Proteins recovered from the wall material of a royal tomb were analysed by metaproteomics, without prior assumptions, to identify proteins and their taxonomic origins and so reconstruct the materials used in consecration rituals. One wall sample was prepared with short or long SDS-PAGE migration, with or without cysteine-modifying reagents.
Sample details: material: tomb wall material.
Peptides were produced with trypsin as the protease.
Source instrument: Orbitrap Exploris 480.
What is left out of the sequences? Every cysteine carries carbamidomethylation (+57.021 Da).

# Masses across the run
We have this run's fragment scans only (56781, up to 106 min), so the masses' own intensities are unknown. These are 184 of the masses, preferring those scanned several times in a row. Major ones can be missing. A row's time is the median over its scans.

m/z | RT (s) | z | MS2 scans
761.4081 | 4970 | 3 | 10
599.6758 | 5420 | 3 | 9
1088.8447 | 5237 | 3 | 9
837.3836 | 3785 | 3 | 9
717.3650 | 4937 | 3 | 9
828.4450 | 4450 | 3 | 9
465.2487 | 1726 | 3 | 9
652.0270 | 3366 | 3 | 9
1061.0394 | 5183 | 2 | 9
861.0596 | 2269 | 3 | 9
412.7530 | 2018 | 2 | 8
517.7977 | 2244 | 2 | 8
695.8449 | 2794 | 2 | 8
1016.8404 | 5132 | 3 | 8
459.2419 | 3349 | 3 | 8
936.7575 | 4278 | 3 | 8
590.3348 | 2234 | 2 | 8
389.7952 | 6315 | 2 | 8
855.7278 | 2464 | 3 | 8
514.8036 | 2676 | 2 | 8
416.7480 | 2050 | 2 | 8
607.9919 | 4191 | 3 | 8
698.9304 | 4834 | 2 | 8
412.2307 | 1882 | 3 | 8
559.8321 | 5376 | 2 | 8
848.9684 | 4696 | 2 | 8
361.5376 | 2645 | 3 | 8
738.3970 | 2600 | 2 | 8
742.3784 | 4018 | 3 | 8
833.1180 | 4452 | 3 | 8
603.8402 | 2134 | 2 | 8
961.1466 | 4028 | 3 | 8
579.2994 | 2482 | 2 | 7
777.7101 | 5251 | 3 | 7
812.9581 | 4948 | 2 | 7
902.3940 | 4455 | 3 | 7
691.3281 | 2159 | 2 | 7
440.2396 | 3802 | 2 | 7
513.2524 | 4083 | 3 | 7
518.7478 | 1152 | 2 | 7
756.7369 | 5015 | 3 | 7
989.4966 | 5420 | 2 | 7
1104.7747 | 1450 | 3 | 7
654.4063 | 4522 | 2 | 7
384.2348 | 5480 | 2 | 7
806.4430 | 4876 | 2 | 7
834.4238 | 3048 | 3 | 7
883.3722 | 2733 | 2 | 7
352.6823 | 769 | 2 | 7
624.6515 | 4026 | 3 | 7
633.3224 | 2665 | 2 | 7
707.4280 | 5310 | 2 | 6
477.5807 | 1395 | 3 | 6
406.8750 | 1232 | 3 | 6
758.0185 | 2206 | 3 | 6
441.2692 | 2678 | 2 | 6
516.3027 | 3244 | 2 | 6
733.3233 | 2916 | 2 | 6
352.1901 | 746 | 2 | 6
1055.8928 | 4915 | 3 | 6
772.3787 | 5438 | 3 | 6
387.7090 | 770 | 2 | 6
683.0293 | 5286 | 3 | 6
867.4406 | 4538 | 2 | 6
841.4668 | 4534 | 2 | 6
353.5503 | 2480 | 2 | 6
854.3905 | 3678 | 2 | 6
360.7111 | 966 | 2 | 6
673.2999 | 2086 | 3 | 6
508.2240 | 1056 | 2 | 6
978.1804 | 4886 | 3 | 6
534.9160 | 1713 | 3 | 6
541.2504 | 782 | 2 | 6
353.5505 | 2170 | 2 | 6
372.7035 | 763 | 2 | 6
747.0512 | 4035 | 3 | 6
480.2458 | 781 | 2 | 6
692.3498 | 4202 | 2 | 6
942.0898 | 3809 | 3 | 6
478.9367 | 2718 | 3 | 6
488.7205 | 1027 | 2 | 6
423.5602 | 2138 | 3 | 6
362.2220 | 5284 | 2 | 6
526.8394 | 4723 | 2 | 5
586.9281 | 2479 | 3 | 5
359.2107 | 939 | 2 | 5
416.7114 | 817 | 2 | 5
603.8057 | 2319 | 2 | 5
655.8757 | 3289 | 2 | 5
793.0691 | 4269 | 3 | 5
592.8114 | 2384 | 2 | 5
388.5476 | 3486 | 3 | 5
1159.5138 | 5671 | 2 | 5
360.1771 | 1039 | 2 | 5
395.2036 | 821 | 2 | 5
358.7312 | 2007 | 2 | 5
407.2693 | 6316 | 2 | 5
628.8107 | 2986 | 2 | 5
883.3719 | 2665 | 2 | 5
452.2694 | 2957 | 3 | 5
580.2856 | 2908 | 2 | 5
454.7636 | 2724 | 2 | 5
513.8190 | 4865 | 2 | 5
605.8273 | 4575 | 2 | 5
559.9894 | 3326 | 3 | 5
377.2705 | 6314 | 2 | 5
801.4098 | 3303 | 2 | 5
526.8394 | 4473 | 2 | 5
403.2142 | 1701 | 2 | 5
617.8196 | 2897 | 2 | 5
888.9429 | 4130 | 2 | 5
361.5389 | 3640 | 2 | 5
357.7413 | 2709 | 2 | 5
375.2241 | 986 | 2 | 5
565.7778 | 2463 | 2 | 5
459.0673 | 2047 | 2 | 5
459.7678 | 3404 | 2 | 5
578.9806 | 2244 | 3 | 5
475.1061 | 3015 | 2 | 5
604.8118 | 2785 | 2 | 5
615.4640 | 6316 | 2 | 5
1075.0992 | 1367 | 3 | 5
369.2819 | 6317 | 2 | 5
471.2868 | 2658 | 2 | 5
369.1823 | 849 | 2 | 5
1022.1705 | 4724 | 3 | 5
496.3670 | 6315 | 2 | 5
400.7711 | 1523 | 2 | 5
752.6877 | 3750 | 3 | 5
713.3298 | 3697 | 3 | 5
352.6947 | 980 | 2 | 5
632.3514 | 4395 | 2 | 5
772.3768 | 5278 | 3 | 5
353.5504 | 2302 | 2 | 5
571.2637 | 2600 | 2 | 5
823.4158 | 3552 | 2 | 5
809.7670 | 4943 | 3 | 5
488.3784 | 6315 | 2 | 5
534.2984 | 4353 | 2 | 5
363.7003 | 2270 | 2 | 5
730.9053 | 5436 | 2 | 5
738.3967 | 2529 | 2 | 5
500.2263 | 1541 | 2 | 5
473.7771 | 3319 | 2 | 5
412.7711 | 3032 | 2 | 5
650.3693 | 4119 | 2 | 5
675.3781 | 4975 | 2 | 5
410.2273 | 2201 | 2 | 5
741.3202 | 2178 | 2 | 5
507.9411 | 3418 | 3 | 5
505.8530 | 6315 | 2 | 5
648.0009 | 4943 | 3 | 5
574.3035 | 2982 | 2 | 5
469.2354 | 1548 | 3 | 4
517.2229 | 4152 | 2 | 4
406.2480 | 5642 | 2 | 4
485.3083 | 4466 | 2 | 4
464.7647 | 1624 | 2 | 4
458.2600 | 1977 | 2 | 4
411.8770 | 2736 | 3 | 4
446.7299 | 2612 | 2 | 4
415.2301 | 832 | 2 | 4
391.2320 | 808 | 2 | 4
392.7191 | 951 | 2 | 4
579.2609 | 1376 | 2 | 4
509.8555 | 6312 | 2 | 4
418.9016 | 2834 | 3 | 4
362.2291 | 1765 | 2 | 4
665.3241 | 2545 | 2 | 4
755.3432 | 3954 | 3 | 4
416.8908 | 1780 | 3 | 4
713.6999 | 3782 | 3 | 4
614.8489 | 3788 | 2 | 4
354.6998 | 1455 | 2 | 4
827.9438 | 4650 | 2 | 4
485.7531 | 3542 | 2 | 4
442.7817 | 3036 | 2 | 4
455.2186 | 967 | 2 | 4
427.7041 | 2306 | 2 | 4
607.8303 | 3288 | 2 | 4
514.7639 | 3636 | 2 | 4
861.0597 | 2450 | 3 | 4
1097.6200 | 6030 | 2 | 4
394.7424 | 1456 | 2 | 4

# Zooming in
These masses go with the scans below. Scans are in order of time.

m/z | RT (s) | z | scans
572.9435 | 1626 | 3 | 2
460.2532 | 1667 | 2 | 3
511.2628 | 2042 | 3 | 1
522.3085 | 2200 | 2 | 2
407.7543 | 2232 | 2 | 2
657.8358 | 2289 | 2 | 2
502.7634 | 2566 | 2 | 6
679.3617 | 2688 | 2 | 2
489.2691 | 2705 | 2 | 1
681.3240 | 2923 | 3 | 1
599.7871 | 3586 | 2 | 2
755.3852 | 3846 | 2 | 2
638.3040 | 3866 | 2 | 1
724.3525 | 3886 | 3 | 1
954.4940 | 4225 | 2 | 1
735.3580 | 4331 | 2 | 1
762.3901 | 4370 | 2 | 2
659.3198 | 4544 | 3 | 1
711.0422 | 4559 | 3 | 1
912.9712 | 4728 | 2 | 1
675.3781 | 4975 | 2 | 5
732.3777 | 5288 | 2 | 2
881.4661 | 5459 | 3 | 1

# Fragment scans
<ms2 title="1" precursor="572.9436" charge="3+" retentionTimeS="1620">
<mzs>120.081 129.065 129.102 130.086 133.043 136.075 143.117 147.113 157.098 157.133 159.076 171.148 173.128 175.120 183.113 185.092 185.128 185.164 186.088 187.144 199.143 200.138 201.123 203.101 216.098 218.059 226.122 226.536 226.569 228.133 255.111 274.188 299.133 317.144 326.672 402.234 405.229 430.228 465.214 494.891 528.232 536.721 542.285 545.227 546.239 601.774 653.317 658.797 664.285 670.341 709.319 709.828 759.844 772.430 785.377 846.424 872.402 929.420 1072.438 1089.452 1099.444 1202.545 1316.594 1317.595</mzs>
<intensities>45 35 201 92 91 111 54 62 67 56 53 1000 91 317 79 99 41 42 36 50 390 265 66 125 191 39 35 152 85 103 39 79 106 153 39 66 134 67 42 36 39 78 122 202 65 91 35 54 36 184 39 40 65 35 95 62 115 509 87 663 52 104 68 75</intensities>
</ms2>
Call: VVTTNICGSDQHMVR, probability 0.99
Fragment assignments: 175.120 y1; 274.188 y2; 405.229 y3; 542.285 y4; 670.341 y5; 785.377 y6; 872.402 y7; 929.420 y8; 465.214 y8²⁺; 1089.452 y9; 545.227 y9²⁺; 1202.545 y10; 601.774 y10²⁺; 1316.594 y11; 658.797 y11²⁺; 709.319 y12²⁺; 759.844 y13²⁺; 199.143 b2; 653.317 y5-NH3; 1072.438 y9-NH3; 536.721 y9-NH3²⁺; 171.148 a2; 173.128 int VT-CO; 183.113 int VT-H2O; 185.092 int TT-H2O; 200.138 int NI-CO; 201.123 int VT; 203.101 int TT; 216.098 int TN; 218.059 int CG; 228.133 int NI; 299.133 int TTN-H2O; 317.144 int TTN; 430.228 int TTNI; 133.043 imm C(cam); 1317.595 y11+i

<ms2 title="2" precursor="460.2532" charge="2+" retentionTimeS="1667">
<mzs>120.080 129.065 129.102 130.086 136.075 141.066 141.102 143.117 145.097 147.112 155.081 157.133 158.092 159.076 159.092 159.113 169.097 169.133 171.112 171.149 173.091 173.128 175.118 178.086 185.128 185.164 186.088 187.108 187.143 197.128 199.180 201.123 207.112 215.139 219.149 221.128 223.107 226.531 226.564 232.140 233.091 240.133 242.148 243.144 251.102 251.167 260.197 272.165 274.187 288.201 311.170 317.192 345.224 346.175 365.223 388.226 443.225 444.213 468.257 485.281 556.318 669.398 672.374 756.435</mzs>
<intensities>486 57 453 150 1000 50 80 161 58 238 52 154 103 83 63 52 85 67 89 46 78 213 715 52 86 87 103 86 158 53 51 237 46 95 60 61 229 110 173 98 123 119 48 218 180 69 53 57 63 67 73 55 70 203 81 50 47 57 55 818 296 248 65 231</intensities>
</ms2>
Call: YSLAPAAAR, probability 0.99
Fragment assignments: 175.118 y1; 317.192 y3; 388.226 y4; 485.281 y5; 243.144 y5²⁺; 556.318 y6; 669.398 y7; 756.435 y8; 251.102 b2; 158.092 y1-NH3; 468.257 y5-NH3; 233.091 b2-H2O; 346.175 b3-H2O; 223.107 a2; 141.102 int AP-CO; 157.133 int LA-CO; 169.097 int AP; 173.128 int SL-CO; 185.128 int LA; 201.123 int SL; 240.133 int APA; 311.170 int APAA; 136.075 imm Y

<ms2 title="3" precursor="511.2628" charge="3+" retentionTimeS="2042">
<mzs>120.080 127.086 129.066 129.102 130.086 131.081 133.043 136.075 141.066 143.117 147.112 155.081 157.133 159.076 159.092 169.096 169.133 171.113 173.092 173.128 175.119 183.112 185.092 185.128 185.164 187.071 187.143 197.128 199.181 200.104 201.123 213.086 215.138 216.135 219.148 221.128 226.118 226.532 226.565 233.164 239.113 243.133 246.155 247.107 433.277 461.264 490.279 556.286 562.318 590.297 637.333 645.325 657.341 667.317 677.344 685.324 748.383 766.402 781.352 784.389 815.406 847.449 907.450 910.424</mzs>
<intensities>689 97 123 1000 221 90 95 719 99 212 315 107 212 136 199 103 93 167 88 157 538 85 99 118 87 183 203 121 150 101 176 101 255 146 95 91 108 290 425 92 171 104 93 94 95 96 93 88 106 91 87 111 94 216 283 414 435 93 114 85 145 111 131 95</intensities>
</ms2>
Call: HTIFGEVADEASKK, probability 0.99
Fragment assignments: 147.112 y1; 433.277 y4; 562.318 y5; 677.344 y6; 748.383 y7; 847.449 y8; 239.113 b2; 556.286 b5; 685.324 b6; 784.389 b7; 129.102 y1-H2O; 130.086 y1-NH3; 667.317 b6-H2O; 120.080 imm F

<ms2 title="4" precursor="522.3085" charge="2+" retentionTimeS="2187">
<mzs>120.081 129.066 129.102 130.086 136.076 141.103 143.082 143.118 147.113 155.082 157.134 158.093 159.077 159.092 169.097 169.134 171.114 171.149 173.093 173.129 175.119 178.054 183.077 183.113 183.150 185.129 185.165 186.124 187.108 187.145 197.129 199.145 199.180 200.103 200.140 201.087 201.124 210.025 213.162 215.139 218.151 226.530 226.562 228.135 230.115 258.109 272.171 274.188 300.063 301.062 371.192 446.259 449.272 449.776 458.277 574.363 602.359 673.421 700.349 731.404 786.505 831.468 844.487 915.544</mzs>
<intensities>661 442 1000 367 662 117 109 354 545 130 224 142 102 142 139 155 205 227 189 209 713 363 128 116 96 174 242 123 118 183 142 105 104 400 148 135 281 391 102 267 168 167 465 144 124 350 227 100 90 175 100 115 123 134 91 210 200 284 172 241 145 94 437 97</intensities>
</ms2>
Call: GAELVKEVAK, probability 0.99
Fragment assignments: 147.113 y1; 218.151 y2; 446.259 y4; 574.363 y5; 673.421 y6; 786.505 y7; 915.544 y8; 458.277 y8²⁺; 129.066 b2; 258.109 b3; 371.192 b4; 129.102 y1-H2O; 130.086 y1-NH3; 200.140 y2-H2O; 201.124 y2-NH3; 449.272 y8-H2O²⁺; 230.115 a3; 449.776 y8-H2O²⁺+i

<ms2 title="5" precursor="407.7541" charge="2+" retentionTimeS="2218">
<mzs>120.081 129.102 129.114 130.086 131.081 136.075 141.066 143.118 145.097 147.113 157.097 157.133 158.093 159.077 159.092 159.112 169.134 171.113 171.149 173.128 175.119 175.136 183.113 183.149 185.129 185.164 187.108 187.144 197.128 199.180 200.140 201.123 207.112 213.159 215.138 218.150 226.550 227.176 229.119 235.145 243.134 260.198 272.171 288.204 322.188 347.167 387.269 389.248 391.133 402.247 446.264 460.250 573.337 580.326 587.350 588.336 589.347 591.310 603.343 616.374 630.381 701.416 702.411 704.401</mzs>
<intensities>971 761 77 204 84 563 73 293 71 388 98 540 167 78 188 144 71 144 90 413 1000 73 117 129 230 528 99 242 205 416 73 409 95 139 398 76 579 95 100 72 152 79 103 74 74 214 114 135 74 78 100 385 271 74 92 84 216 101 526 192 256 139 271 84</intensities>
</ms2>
Call: no confident match

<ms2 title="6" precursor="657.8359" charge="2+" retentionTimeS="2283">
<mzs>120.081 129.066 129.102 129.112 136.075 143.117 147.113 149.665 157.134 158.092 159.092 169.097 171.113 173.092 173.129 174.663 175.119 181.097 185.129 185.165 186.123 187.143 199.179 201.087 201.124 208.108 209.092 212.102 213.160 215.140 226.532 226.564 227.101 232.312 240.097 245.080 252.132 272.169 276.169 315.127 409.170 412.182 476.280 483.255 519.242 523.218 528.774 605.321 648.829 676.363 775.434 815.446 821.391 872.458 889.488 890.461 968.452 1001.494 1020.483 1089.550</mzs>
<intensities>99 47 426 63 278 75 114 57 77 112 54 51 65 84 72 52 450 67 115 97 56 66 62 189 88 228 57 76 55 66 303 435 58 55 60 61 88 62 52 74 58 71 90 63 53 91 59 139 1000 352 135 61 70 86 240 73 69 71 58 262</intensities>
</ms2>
Call: QPAENVAESLTR, probability 0.99
Fragment assignments: 175.119 y1; 276.169 y2; 476.280 y4; 605.321 y5; 676.363 y6; 775.434 y7; 889.488 y8; 1089.550 y10; 158.092 y1-NH3; 872.458 y8-NH3; 1001.494 y9-NH3; 208.108 b2-H2O; 209.092 b2-NH3; 409.170 b4-NH3; 523.218 b5-NH3; 821.391 b8-H2O; 648.829 parent-H2O²⁺; 143.117 int VA-CO; 169.097 int PA; 171.113 int VA; 173.092 int AE-CO; 173.129 int SL-CO; 187.143 int LT-CO; 201.087 int AE; 201.124 int SL; 215.140 int LT; 315.127 int AEN; 412.182 int PAEN; 129.112 imm R

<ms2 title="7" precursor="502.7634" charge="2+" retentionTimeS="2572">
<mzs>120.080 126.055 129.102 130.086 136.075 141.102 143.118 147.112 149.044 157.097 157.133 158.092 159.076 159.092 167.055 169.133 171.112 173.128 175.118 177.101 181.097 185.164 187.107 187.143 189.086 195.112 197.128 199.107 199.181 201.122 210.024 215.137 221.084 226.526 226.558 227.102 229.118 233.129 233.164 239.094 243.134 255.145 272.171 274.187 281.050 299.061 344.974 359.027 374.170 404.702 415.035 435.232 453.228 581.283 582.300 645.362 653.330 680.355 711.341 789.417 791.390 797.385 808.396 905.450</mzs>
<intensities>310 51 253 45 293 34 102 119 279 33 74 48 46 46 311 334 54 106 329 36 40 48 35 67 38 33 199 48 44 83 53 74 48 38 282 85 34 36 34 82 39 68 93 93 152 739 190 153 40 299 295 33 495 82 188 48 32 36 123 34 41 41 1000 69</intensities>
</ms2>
Call: VPPEFYPR, probability 0.99
Fragment assignments: 175.118 y1; 272.171 y2; 435.232 y3; 582.300 y4; 711.341 y5; 808.396 y6; 404.702 y6²⁺; 905.450 y7; 453.228 y7²⁺; 197.128 b2; 158.092 y1-NH3; 255.145 y2-NH3; 169.133 a2; 195.112 int PP; 199.107 int PE-CO; 227.102 int PE; 374.170 int PEF; 120.080 imm F; 136.075 imm Y

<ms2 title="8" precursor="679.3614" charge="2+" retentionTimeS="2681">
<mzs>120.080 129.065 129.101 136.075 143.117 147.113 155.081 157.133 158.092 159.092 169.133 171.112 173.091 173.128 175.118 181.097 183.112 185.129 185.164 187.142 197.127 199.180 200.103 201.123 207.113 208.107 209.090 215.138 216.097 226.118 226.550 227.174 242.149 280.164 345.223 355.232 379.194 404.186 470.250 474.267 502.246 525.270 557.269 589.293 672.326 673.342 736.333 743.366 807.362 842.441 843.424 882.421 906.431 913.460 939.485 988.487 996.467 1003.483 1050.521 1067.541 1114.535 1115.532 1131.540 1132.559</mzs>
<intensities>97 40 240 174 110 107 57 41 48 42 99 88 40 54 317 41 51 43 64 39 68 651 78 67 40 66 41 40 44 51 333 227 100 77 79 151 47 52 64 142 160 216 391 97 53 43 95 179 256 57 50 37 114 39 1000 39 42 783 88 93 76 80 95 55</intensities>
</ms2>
Call: LIQPVAM(ox)DEGLR, probability 0.99
Fragment assignments: 175.118 y1; 345.223 y3; 474.267 y4; 589.293 y5; 736.333 y6; 807.362 y7; 404.186 y7²⁺; 906.431 y8; 1003.483 y9; 502.246 y9²⁺; 1131.540 y10; 227.174 b2; 355.232 b3; 158.092 y1-NH3; 672.326 y6-CH4SO; 743.366 y7-CH4SO; 939.485 y9-CH4SO; 470.250 y9-CH4SO²⁺; 1067.541 y10-CH4SO; 557.269 y10-H2O²⁺; 996.467 b9-NH3; 199.180 a2; 143.117 int VA-CO; 169.133 int PV-CO; 171.112 int VA; 197.127 int PV; 226.118 int QP; 242.149 int IQ

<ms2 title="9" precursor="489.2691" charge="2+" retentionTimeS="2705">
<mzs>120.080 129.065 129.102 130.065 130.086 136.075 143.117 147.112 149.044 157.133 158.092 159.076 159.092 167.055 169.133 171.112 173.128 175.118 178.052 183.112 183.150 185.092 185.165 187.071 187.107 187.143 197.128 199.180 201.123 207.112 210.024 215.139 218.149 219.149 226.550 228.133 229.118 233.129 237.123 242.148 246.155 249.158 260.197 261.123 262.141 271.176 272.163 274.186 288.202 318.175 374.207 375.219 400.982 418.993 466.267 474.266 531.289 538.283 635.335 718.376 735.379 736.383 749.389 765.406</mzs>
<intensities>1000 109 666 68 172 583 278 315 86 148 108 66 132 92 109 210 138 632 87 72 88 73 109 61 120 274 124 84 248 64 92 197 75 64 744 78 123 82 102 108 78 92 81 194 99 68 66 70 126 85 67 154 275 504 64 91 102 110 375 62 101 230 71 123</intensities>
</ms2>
Call: AGLTPYLDK, probability 0.99
Fragment assignments: 147.112 y1; 262.141 y2; 375.219 y3; 538.283 y4; 635.335 y5; 318.175 y5²⁺; 736.383 y6; 129.065 b2; 242.148 b3; 129.102 y1-H2O; 130.086 y1-NH3; 718.376 y6-H2O; 374.207 int PYL; 136.075 imm Y

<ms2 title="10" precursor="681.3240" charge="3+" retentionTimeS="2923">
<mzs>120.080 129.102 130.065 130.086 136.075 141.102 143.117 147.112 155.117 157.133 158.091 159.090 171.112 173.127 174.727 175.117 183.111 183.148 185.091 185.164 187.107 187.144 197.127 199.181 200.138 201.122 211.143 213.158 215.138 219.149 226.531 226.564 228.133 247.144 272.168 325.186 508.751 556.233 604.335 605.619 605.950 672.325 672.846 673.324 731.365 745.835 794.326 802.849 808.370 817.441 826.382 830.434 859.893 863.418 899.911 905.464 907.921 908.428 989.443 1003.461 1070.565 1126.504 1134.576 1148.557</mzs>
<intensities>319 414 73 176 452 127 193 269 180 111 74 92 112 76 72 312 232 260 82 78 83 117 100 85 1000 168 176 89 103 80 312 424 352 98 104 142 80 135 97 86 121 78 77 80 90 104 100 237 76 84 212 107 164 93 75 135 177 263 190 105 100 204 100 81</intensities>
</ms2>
Call: NLPLNSNYHYDYTGSGVK, probability 0.90
Fragment assignments: 147.112 y1; 826.382 y8; 989.443 y9; 1126.504 y10; 745.835 y13²⁺; 802.849 y14²⁺; 907.921 y16²⁺; 228.133 b2; 325.186 b3; 129.102 y1-H2O; 130.086 y1-NH3; 187.107 y4-NH3²⁺; 808.370 y8-H2O; 794.326 y14-NH3²⁺; 200.138 a2; 136.075 imm Y; 908.428 y16²⁺+i

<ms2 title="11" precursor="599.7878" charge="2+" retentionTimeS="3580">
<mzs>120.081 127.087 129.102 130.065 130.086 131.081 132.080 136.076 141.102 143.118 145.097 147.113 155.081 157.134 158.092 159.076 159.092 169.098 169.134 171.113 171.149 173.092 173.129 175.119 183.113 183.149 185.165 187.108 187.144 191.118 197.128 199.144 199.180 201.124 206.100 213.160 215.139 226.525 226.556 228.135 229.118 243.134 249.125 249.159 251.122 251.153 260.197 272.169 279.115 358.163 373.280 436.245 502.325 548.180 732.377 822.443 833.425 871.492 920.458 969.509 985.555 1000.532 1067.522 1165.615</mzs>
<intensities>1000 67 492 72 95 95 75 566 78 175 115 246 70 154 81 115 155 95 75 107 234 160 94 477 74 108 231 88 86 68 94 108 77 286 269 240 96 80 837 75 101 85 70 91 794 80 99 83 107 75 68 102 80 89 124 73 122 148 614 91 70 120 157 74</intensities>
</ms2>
Call: MFSTDDELLK, probability 0.99
Fragment assignments: 147.113 y1; 260.197 y2; 373.280 y3; 502.325 y4; 732.377 y6; 833.425 y7; 920.458 y8; 1067.522 y9; 279.115 b2; 129.102 y1-H2O; 130.086 y1-NH3; 251.122 a2; 358.163 int DEL; 120.081 imm F

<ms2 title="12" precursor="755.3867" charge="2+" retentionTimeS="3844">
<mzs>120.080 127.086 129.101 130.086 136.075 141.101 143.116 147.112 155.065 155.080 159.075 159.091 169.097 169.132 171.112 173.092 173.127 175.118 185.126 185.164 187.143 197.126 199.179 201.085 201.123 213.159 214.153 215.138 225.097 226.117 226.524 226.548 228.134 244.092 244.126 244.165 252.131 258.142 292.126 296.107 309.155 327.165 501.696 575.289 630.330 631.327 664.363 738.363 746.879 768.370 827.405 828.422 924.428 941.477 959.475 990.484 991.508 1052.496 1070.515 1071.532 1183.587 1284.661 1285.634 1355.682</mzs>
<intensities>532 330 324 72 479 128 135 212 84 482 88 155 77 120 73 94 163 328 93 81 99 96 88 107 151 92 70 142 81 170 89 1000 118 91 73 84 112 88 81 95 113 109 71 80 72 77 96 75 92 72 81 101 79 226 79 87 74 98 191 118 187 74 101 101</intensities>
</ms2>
Call: GPATLENYQFLEK, probability 0.99
Fragment assignments: 147.112 y1; 664.363 y5; 941.477 y7; 1070.515 y8; 1183.587 y9; 1284.661 y10; 1355.682 y11; 155.080 b2; 226.117 b3; 327.165 b4; 129.101 y1-H2O; 130.086 y1-NH3; 258.142 y2-H2O; 924.428 y7-NH3; 1052.496 y8-H2O; 309.155 b4-H2O; 127.086 a2; 746.879 parent-NH3²⁺; 120.080 imm F; 136.075 imm Y

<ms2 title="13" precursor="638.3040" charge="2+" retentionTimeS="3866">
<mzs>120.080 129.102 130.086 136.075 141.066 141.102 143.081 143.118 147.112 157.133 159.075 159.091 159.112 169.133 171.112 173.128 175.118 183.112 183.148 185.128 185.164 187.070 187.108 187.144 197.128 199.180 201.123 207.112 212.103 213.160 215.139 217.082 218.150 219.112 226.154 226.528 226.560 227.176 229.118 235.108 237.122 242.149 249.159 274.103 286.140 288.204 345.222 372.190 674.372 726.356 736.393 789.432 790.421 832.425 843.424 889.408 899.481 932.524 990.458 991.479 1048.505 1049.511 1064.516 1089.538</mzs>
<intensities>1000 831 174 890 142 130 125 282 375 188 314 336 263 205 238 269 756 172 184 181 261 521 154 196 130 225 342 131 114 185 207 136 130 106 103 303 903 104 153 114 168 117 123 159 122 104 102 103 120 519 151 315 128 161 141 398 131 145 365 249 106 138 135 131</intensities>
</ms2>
Call: GEVTYGAEFFR, probability 0.99
Fragment assignments: 175.118 y1; 726.356 y6; 889.408 y7; 990.458 y8; 1089.538 y9; 187.070 b2; 286.140 b3; 159.075 a2; 120.080 imm F; 136.075 imm Y

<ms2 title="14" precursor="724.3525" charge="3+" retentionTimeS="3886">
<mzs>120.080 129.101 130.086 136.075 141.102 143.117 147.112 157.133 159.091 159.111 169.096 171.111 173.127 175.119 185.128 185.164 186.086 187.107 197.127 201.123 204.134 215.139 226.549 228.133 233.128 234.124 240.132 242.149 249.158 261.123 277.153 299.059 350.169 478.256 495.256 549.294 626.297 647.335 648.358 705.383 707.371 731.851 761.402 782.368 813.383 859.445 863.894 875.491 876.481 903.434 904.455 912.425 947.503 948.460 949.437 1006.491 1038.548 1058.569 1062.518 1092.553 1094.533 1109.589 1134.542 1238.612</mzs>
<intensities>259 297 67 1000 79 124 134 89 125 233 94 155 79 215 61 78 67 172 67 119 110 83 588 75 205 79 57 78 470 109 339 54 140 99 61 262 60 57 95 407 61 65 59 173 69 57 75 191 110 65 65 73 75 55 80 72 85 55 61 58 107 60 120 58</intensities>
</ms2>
Call: YLAPYTGSAIGQHWMYQGK, probability 0.99
Fragment assignments: 147.112 y1; 204.134 y2; 495.256 y4; 626.297 y5; 949.437 y7; 731.851 y13²⁺; 782.368 y14²⁺; 863.894 y15²⁺; 912.425 y16²⁺; 277.153 b2; 1094.533 b11; 129.101 y1-H2O; 130.086 y1-NH3; 187.107 y2-NH3; 903.434 y16-H2O²⁺; 249.158 a2; 242.149 int AIG; 136.075 imm Y; 159.091 imm W

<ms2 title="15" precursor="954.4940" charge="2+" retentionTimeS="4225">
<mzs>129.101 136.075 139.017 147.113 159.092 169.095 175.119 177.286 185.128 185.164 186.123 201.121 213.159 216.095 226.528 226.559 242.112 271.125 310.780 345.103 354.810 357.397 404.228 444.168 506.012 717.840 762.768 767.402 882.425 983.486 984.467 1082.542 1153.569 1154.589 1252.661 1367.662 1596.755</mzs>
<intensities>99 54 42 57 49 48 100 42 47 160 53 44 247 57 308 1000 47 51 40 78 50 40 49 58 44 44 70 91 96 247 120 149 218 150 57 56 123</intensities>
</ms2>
Call: VLVNDDVAVTDSLYTAGR, probability 0.99
Fragment assignments: 175.119 y1; 404.228 y4; 767.402 y7; 882.425 y8; 983.486 y9; 1082.542 y10; 1153.569 y11; 1252.661 y12; 1367.662 y13; 1596.755 y15; 213.159 b2; 185.164 a2; 345.103 int NDD; 444.168 int VNDD; 136.075 imm Y

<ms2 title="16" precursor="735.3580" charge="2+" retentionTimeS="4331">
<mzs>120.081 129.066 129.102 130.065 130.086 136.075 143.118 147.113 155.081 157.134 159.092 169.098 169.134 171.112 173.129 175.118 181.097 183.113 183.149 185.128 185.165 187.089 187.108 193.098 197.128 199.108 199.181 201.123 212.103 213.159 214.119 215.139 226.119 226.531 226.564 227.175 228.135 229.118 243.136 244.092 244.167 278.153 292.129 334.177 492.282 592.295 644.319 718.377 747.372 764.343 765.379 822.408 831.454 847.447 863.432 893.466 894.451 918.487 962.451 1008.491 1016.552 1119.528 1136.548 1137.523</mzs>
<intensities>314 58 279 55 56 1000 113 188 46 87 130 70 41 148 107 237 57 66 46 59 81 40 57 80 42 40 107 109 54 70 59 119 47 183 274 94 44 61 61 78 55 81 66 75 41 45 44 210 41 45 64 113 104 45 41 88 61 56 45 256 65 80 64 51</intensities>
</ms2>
Call: LGYQDAGSWTLMK, probability 0.99
Fragment assignments: 147.113 y1; 278.153 y2; 492.282 y4; 822.408 y7; 893.466 y8; 1008.491 y9; 1136.548 y10; 171.112 b2; 334.177 b3; 129.102 y1-H2O; 130.086 y1-NH3; 747.372 y6-H2O; 1119.528 y10-NH3; 143.118 a2; 244.092 int DAG; 136.075 imm Y; 159.092 imm W

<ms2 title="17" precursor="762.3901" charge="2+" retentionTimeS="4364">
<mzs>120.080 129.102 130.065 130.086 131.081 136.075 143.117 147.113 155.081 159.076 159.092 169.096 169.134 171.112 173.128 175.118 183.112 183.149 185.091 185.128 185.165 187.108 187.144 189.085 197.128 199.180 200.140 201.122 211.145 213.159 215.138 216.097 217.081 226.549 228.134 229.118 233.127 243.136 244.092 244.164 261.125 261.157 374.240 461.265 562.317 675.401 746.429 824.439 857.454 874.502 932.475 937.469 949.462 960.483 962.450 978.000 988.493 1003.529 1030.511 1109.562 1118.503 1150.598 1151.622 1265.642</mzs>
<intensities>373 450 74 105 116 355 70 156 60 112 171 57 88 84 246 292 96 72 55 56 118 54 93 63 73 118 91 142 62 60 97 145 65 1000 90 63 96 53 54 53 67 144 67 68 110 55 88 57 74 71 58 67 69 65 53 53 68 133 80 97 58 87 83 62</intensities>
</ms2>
Call: SATNFEQALTSLGGK, probability 0.99
Fragment assignments: 147.113 y1; 261.157 y3; 374.240 y4; 461.265 y5; 562.317 y6; 675.401 y7; 746.429 y8; 874.502 y9; 1003.529 y10; 1150.598 y11; 159.076 b2; 962.450 b9; 129.102 y1-H2O; 130.086 y1-NH3; 187.108 y2-NH3; 131.081 a2; 228.134 int LGG; 120.080 imm F

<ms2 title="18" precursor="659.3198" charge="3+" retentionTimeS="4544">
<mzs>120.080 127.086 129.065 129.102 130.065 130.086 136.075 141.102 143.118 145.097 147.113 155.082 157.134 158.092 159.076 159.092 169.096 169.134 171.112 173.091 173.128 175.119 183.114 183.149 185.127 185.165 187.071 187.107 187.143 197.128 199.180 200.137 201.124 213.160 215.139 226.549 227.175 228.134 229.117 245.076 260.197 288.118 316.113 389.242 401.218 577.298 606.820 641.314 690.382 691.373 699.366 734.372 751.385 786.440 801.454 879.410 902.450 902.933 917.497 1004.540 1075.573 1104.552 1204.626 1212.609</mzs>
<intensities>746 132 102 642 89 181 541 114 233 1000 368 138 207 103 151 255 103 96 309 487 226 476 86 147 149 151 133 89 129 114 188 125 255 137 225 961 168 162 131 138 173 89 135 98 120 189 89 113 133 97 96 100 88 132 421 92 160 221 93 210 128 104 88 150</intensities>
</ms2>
Call: TADEAFEHASNILGMEIK, probability 0.99
Fragment assignments: 147.113 y1; 260.197 y2; 389.242 y3; 577.298 y5; 690.382 y6; 917.497 y8; 1004.540 y9; 1075.573 y10; 606.820 y11²⁺; 173.091 b2; 288.118 b3; 129.102 y1-H2O; 130.086 y1-NH3; 786.440 y7-NH3; 155.082 b2-H2O; 145.097 a2; 316.113 int ADE; 120.080 imm F

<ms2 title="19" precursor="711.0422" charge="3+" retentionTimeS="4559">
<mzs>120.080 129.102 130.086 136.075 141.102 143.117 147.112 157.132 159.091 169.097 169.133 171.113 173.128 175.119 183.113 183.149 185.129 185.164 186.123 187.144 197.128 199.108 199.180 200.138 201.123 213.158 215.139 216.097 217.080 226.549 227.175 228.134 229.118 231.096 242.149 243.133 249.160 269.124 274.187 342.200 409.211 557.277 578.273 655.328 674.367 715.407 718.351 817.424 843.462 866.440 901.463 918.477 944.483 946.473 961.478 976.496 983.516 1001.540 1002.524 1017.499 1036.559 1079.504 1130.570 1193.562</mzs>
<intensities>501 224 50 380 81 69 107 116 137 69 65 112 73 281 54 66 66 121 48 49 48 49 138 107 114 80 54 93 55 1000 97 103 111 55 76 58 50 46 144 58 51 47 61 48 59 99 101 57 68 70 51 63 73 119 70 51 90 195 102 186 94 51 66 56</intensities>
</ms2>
Call: AFRDEVVEAIGTQNLVDVR, probability 0.99
Fragment assignments: 175.119 y1; 274.187 y2; 715.407 y6; 843.462 y7; 1001.540 y9; 718.351 b6; 817.424 b7; 409.211 b7²⁺; 946.473 b8; 1017.499 b9; 1130.570 b10; 983.516 y9-H2O; 557.277 b10-NH3²⁺; 242.149 int AIG; 120.080 imm F

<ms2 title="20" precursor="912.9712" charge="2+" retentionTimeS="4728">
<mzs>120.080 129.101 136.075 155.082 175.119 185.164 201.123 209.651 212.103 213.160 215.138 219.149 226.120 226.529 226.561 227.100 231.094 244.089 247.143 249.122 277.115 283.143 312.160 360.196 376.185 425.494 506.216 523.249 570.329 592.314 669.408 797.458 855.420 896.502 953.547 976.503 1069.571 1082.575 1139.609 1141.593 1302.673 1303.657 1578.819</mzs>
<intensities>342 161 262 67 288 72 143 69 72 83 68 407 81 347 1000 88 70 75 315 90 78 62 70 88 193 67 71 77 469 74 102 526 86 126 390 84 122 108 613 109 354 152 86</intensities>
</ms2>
Call: FVEFYGDGVAAVPLANR, probability 0.99
Fragment assignments: 175.119 y1; 360.196 y3; 570.329 y5; 669.408 y6; 1082.575 y11; 1139.609 y12; 1302.673 y13; 1578.819 y15; 247.143 b2; 376.185 b3; 523.249 b4; 219.149 a2; 249.122 int EF-CO; 277.115 int EF; 120.080 imm F; 136.075 imm Y

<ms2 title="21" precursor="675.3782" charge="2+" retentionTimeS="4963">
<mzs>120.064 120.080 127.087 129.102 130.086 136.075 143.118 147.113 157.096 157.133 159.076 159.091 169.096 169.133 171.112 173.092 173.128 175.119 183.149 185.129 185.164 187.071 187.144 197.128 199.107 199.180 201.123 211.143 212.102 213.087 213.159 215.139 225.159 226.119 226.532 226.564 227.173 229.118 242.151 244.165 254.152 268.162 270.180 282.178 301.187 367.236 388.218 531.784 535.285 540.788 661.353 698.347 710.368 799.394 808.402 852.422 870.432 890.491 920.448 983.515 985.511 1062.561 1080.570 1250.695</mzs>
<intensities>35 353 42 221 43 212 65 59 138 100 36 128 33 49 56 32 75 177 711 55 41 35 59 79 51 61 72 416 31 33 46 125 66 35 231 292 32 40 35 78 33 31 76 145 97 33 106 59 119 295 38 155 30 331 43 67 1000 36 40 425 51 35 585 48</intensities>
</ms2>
Call: VGLPLATYFSGPK, probability 0.99
Fragment assignments: 147.113 y1; 244.165 y2; 301.187 y3; 388.218 y4; 535.285 y5; 698.347 y6; 799.394 y7; 870.432 y8; 983.515 y9; 1080.570 y10; 540.788 y10²⁺; 157.096 b2; 270.180 b3; 367.236 b4; 130.086 y1-NH3; 852.422 y8-H2O; 1062.561 y10-H2O; 531.784 y10-H2O²⁺; 129.102 a2; 143.118 int GL-CO; 157.133 int LA-CO; 171.112 int GL; 173.092 int AT; 183.149 int LP-CO; 185.129 int LA; 211.143 int LP; 268.162 int GLP; 282.178 int PLA; 120.080 imm F; 136.075 imm Y

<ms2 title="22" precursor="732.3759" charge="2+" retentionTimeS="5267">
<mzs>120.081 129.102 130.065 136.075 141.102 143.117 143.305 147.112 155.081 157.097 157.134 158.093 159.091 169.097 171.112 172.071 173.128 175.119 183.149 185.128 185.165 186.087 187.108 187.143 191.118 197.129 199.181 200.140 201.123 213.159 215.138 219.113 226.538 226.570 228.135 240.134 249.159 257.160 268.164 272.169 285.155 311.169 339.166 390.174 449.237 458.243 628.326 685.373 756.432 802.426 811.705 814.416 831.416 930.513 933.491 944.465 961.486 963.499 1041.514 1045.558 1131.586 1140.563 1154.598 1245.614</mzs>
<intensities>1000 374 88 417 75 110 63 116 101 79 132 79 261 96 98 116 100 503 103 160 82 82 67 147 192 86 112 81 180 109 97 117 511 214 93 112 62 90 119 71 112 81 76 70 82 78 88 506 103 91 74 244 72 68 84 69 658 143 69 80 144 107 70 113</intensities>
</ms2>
Call: FANGLFEPIWNR, probability 0.99
Fragment assignments: 175.119 y1; 685.373 y5; 814.416 y6; 961.486 y7; 1131.586 y9; 1245.614 y10; 219.113 b2; 390.174 b4; 158.093 y1-NH3; 944.465 y7-NH3; 191.118 a2; 285.155 int NGL; 120.081 imm F; 159.091 imm W

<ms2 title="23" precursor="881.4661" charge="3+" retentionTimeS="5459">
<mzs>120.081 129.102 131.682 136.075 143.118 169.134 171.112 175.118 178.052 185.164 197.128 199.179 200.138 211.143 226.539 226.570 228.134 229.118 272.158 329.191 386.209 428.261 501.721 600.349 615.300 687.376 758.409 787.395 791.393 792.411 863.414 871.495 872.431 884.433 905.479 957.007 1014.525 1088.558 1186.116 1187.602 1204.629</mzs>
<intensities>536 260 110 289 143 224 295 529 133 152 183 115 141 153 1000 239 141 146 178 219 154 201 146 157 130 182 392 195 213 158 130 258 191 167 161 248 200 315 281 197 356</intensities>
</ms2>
Call: VATPVFDGAREDEITGLLASTLPNR, probability 0.90
Fragment assignments: 175.118 y1; 386.209 y3; 600.349 y5; 687.376 y6; 758.409 y7; 871.495 y8; 957.007 y18²⁺; 1186.116 y22²⁺; 171.112 b2; 272.158 b3; 787.395 b8; 1014.525 b10; 143.118 a2; 120.081 imm F

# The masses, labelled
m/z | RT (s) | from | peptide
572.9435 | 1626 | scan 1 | VVTTNICGSDQHMVR
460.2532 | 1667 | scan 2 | YSLAPAAAR
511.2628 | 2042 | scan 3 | HTIFGEVADEASKK
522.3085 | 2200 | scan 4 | GAELVKEVAK
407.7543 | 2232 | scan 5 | unlabelled
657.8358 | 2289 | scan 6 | QPAENVAESLTR
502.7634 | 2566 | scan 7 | VPPEFYPR
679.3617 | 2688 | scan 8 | LIQPVAM(ox)DEGLR
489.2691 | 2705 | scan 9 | AGLTPYLDK
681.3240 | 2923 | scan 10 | NLPLNSNYHYDYTGSGVK
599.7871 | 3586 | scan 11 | MFSTDDELLK
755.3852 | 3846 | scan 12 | GPATLENYQFLEK
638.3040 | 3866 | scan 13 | GEVTYGAEFFR
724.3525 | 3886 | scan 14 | YLAPYTGSAIGQHWMYQGK
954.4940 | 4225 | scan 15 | VLVNDDVAVTDSLYTAGR
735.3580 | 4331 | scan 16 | LGYQDAGSWTLMK
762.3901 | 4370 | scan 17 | SATNFEQALTSLGGK
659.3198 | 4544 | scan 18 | TADEAFEHASNILGMEIK
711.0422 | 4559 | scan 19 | AFRDEVVEAIGTQNLVDVR
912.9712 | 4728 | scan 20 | FVEFYGDGVAAVPLANR
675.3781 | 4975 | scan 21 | VGLPLATYFSGPK
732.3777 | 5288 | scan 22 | FANGLFEPIWNR
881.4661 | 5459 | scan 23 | VATPVFDGAREDEITGLLASTLPNR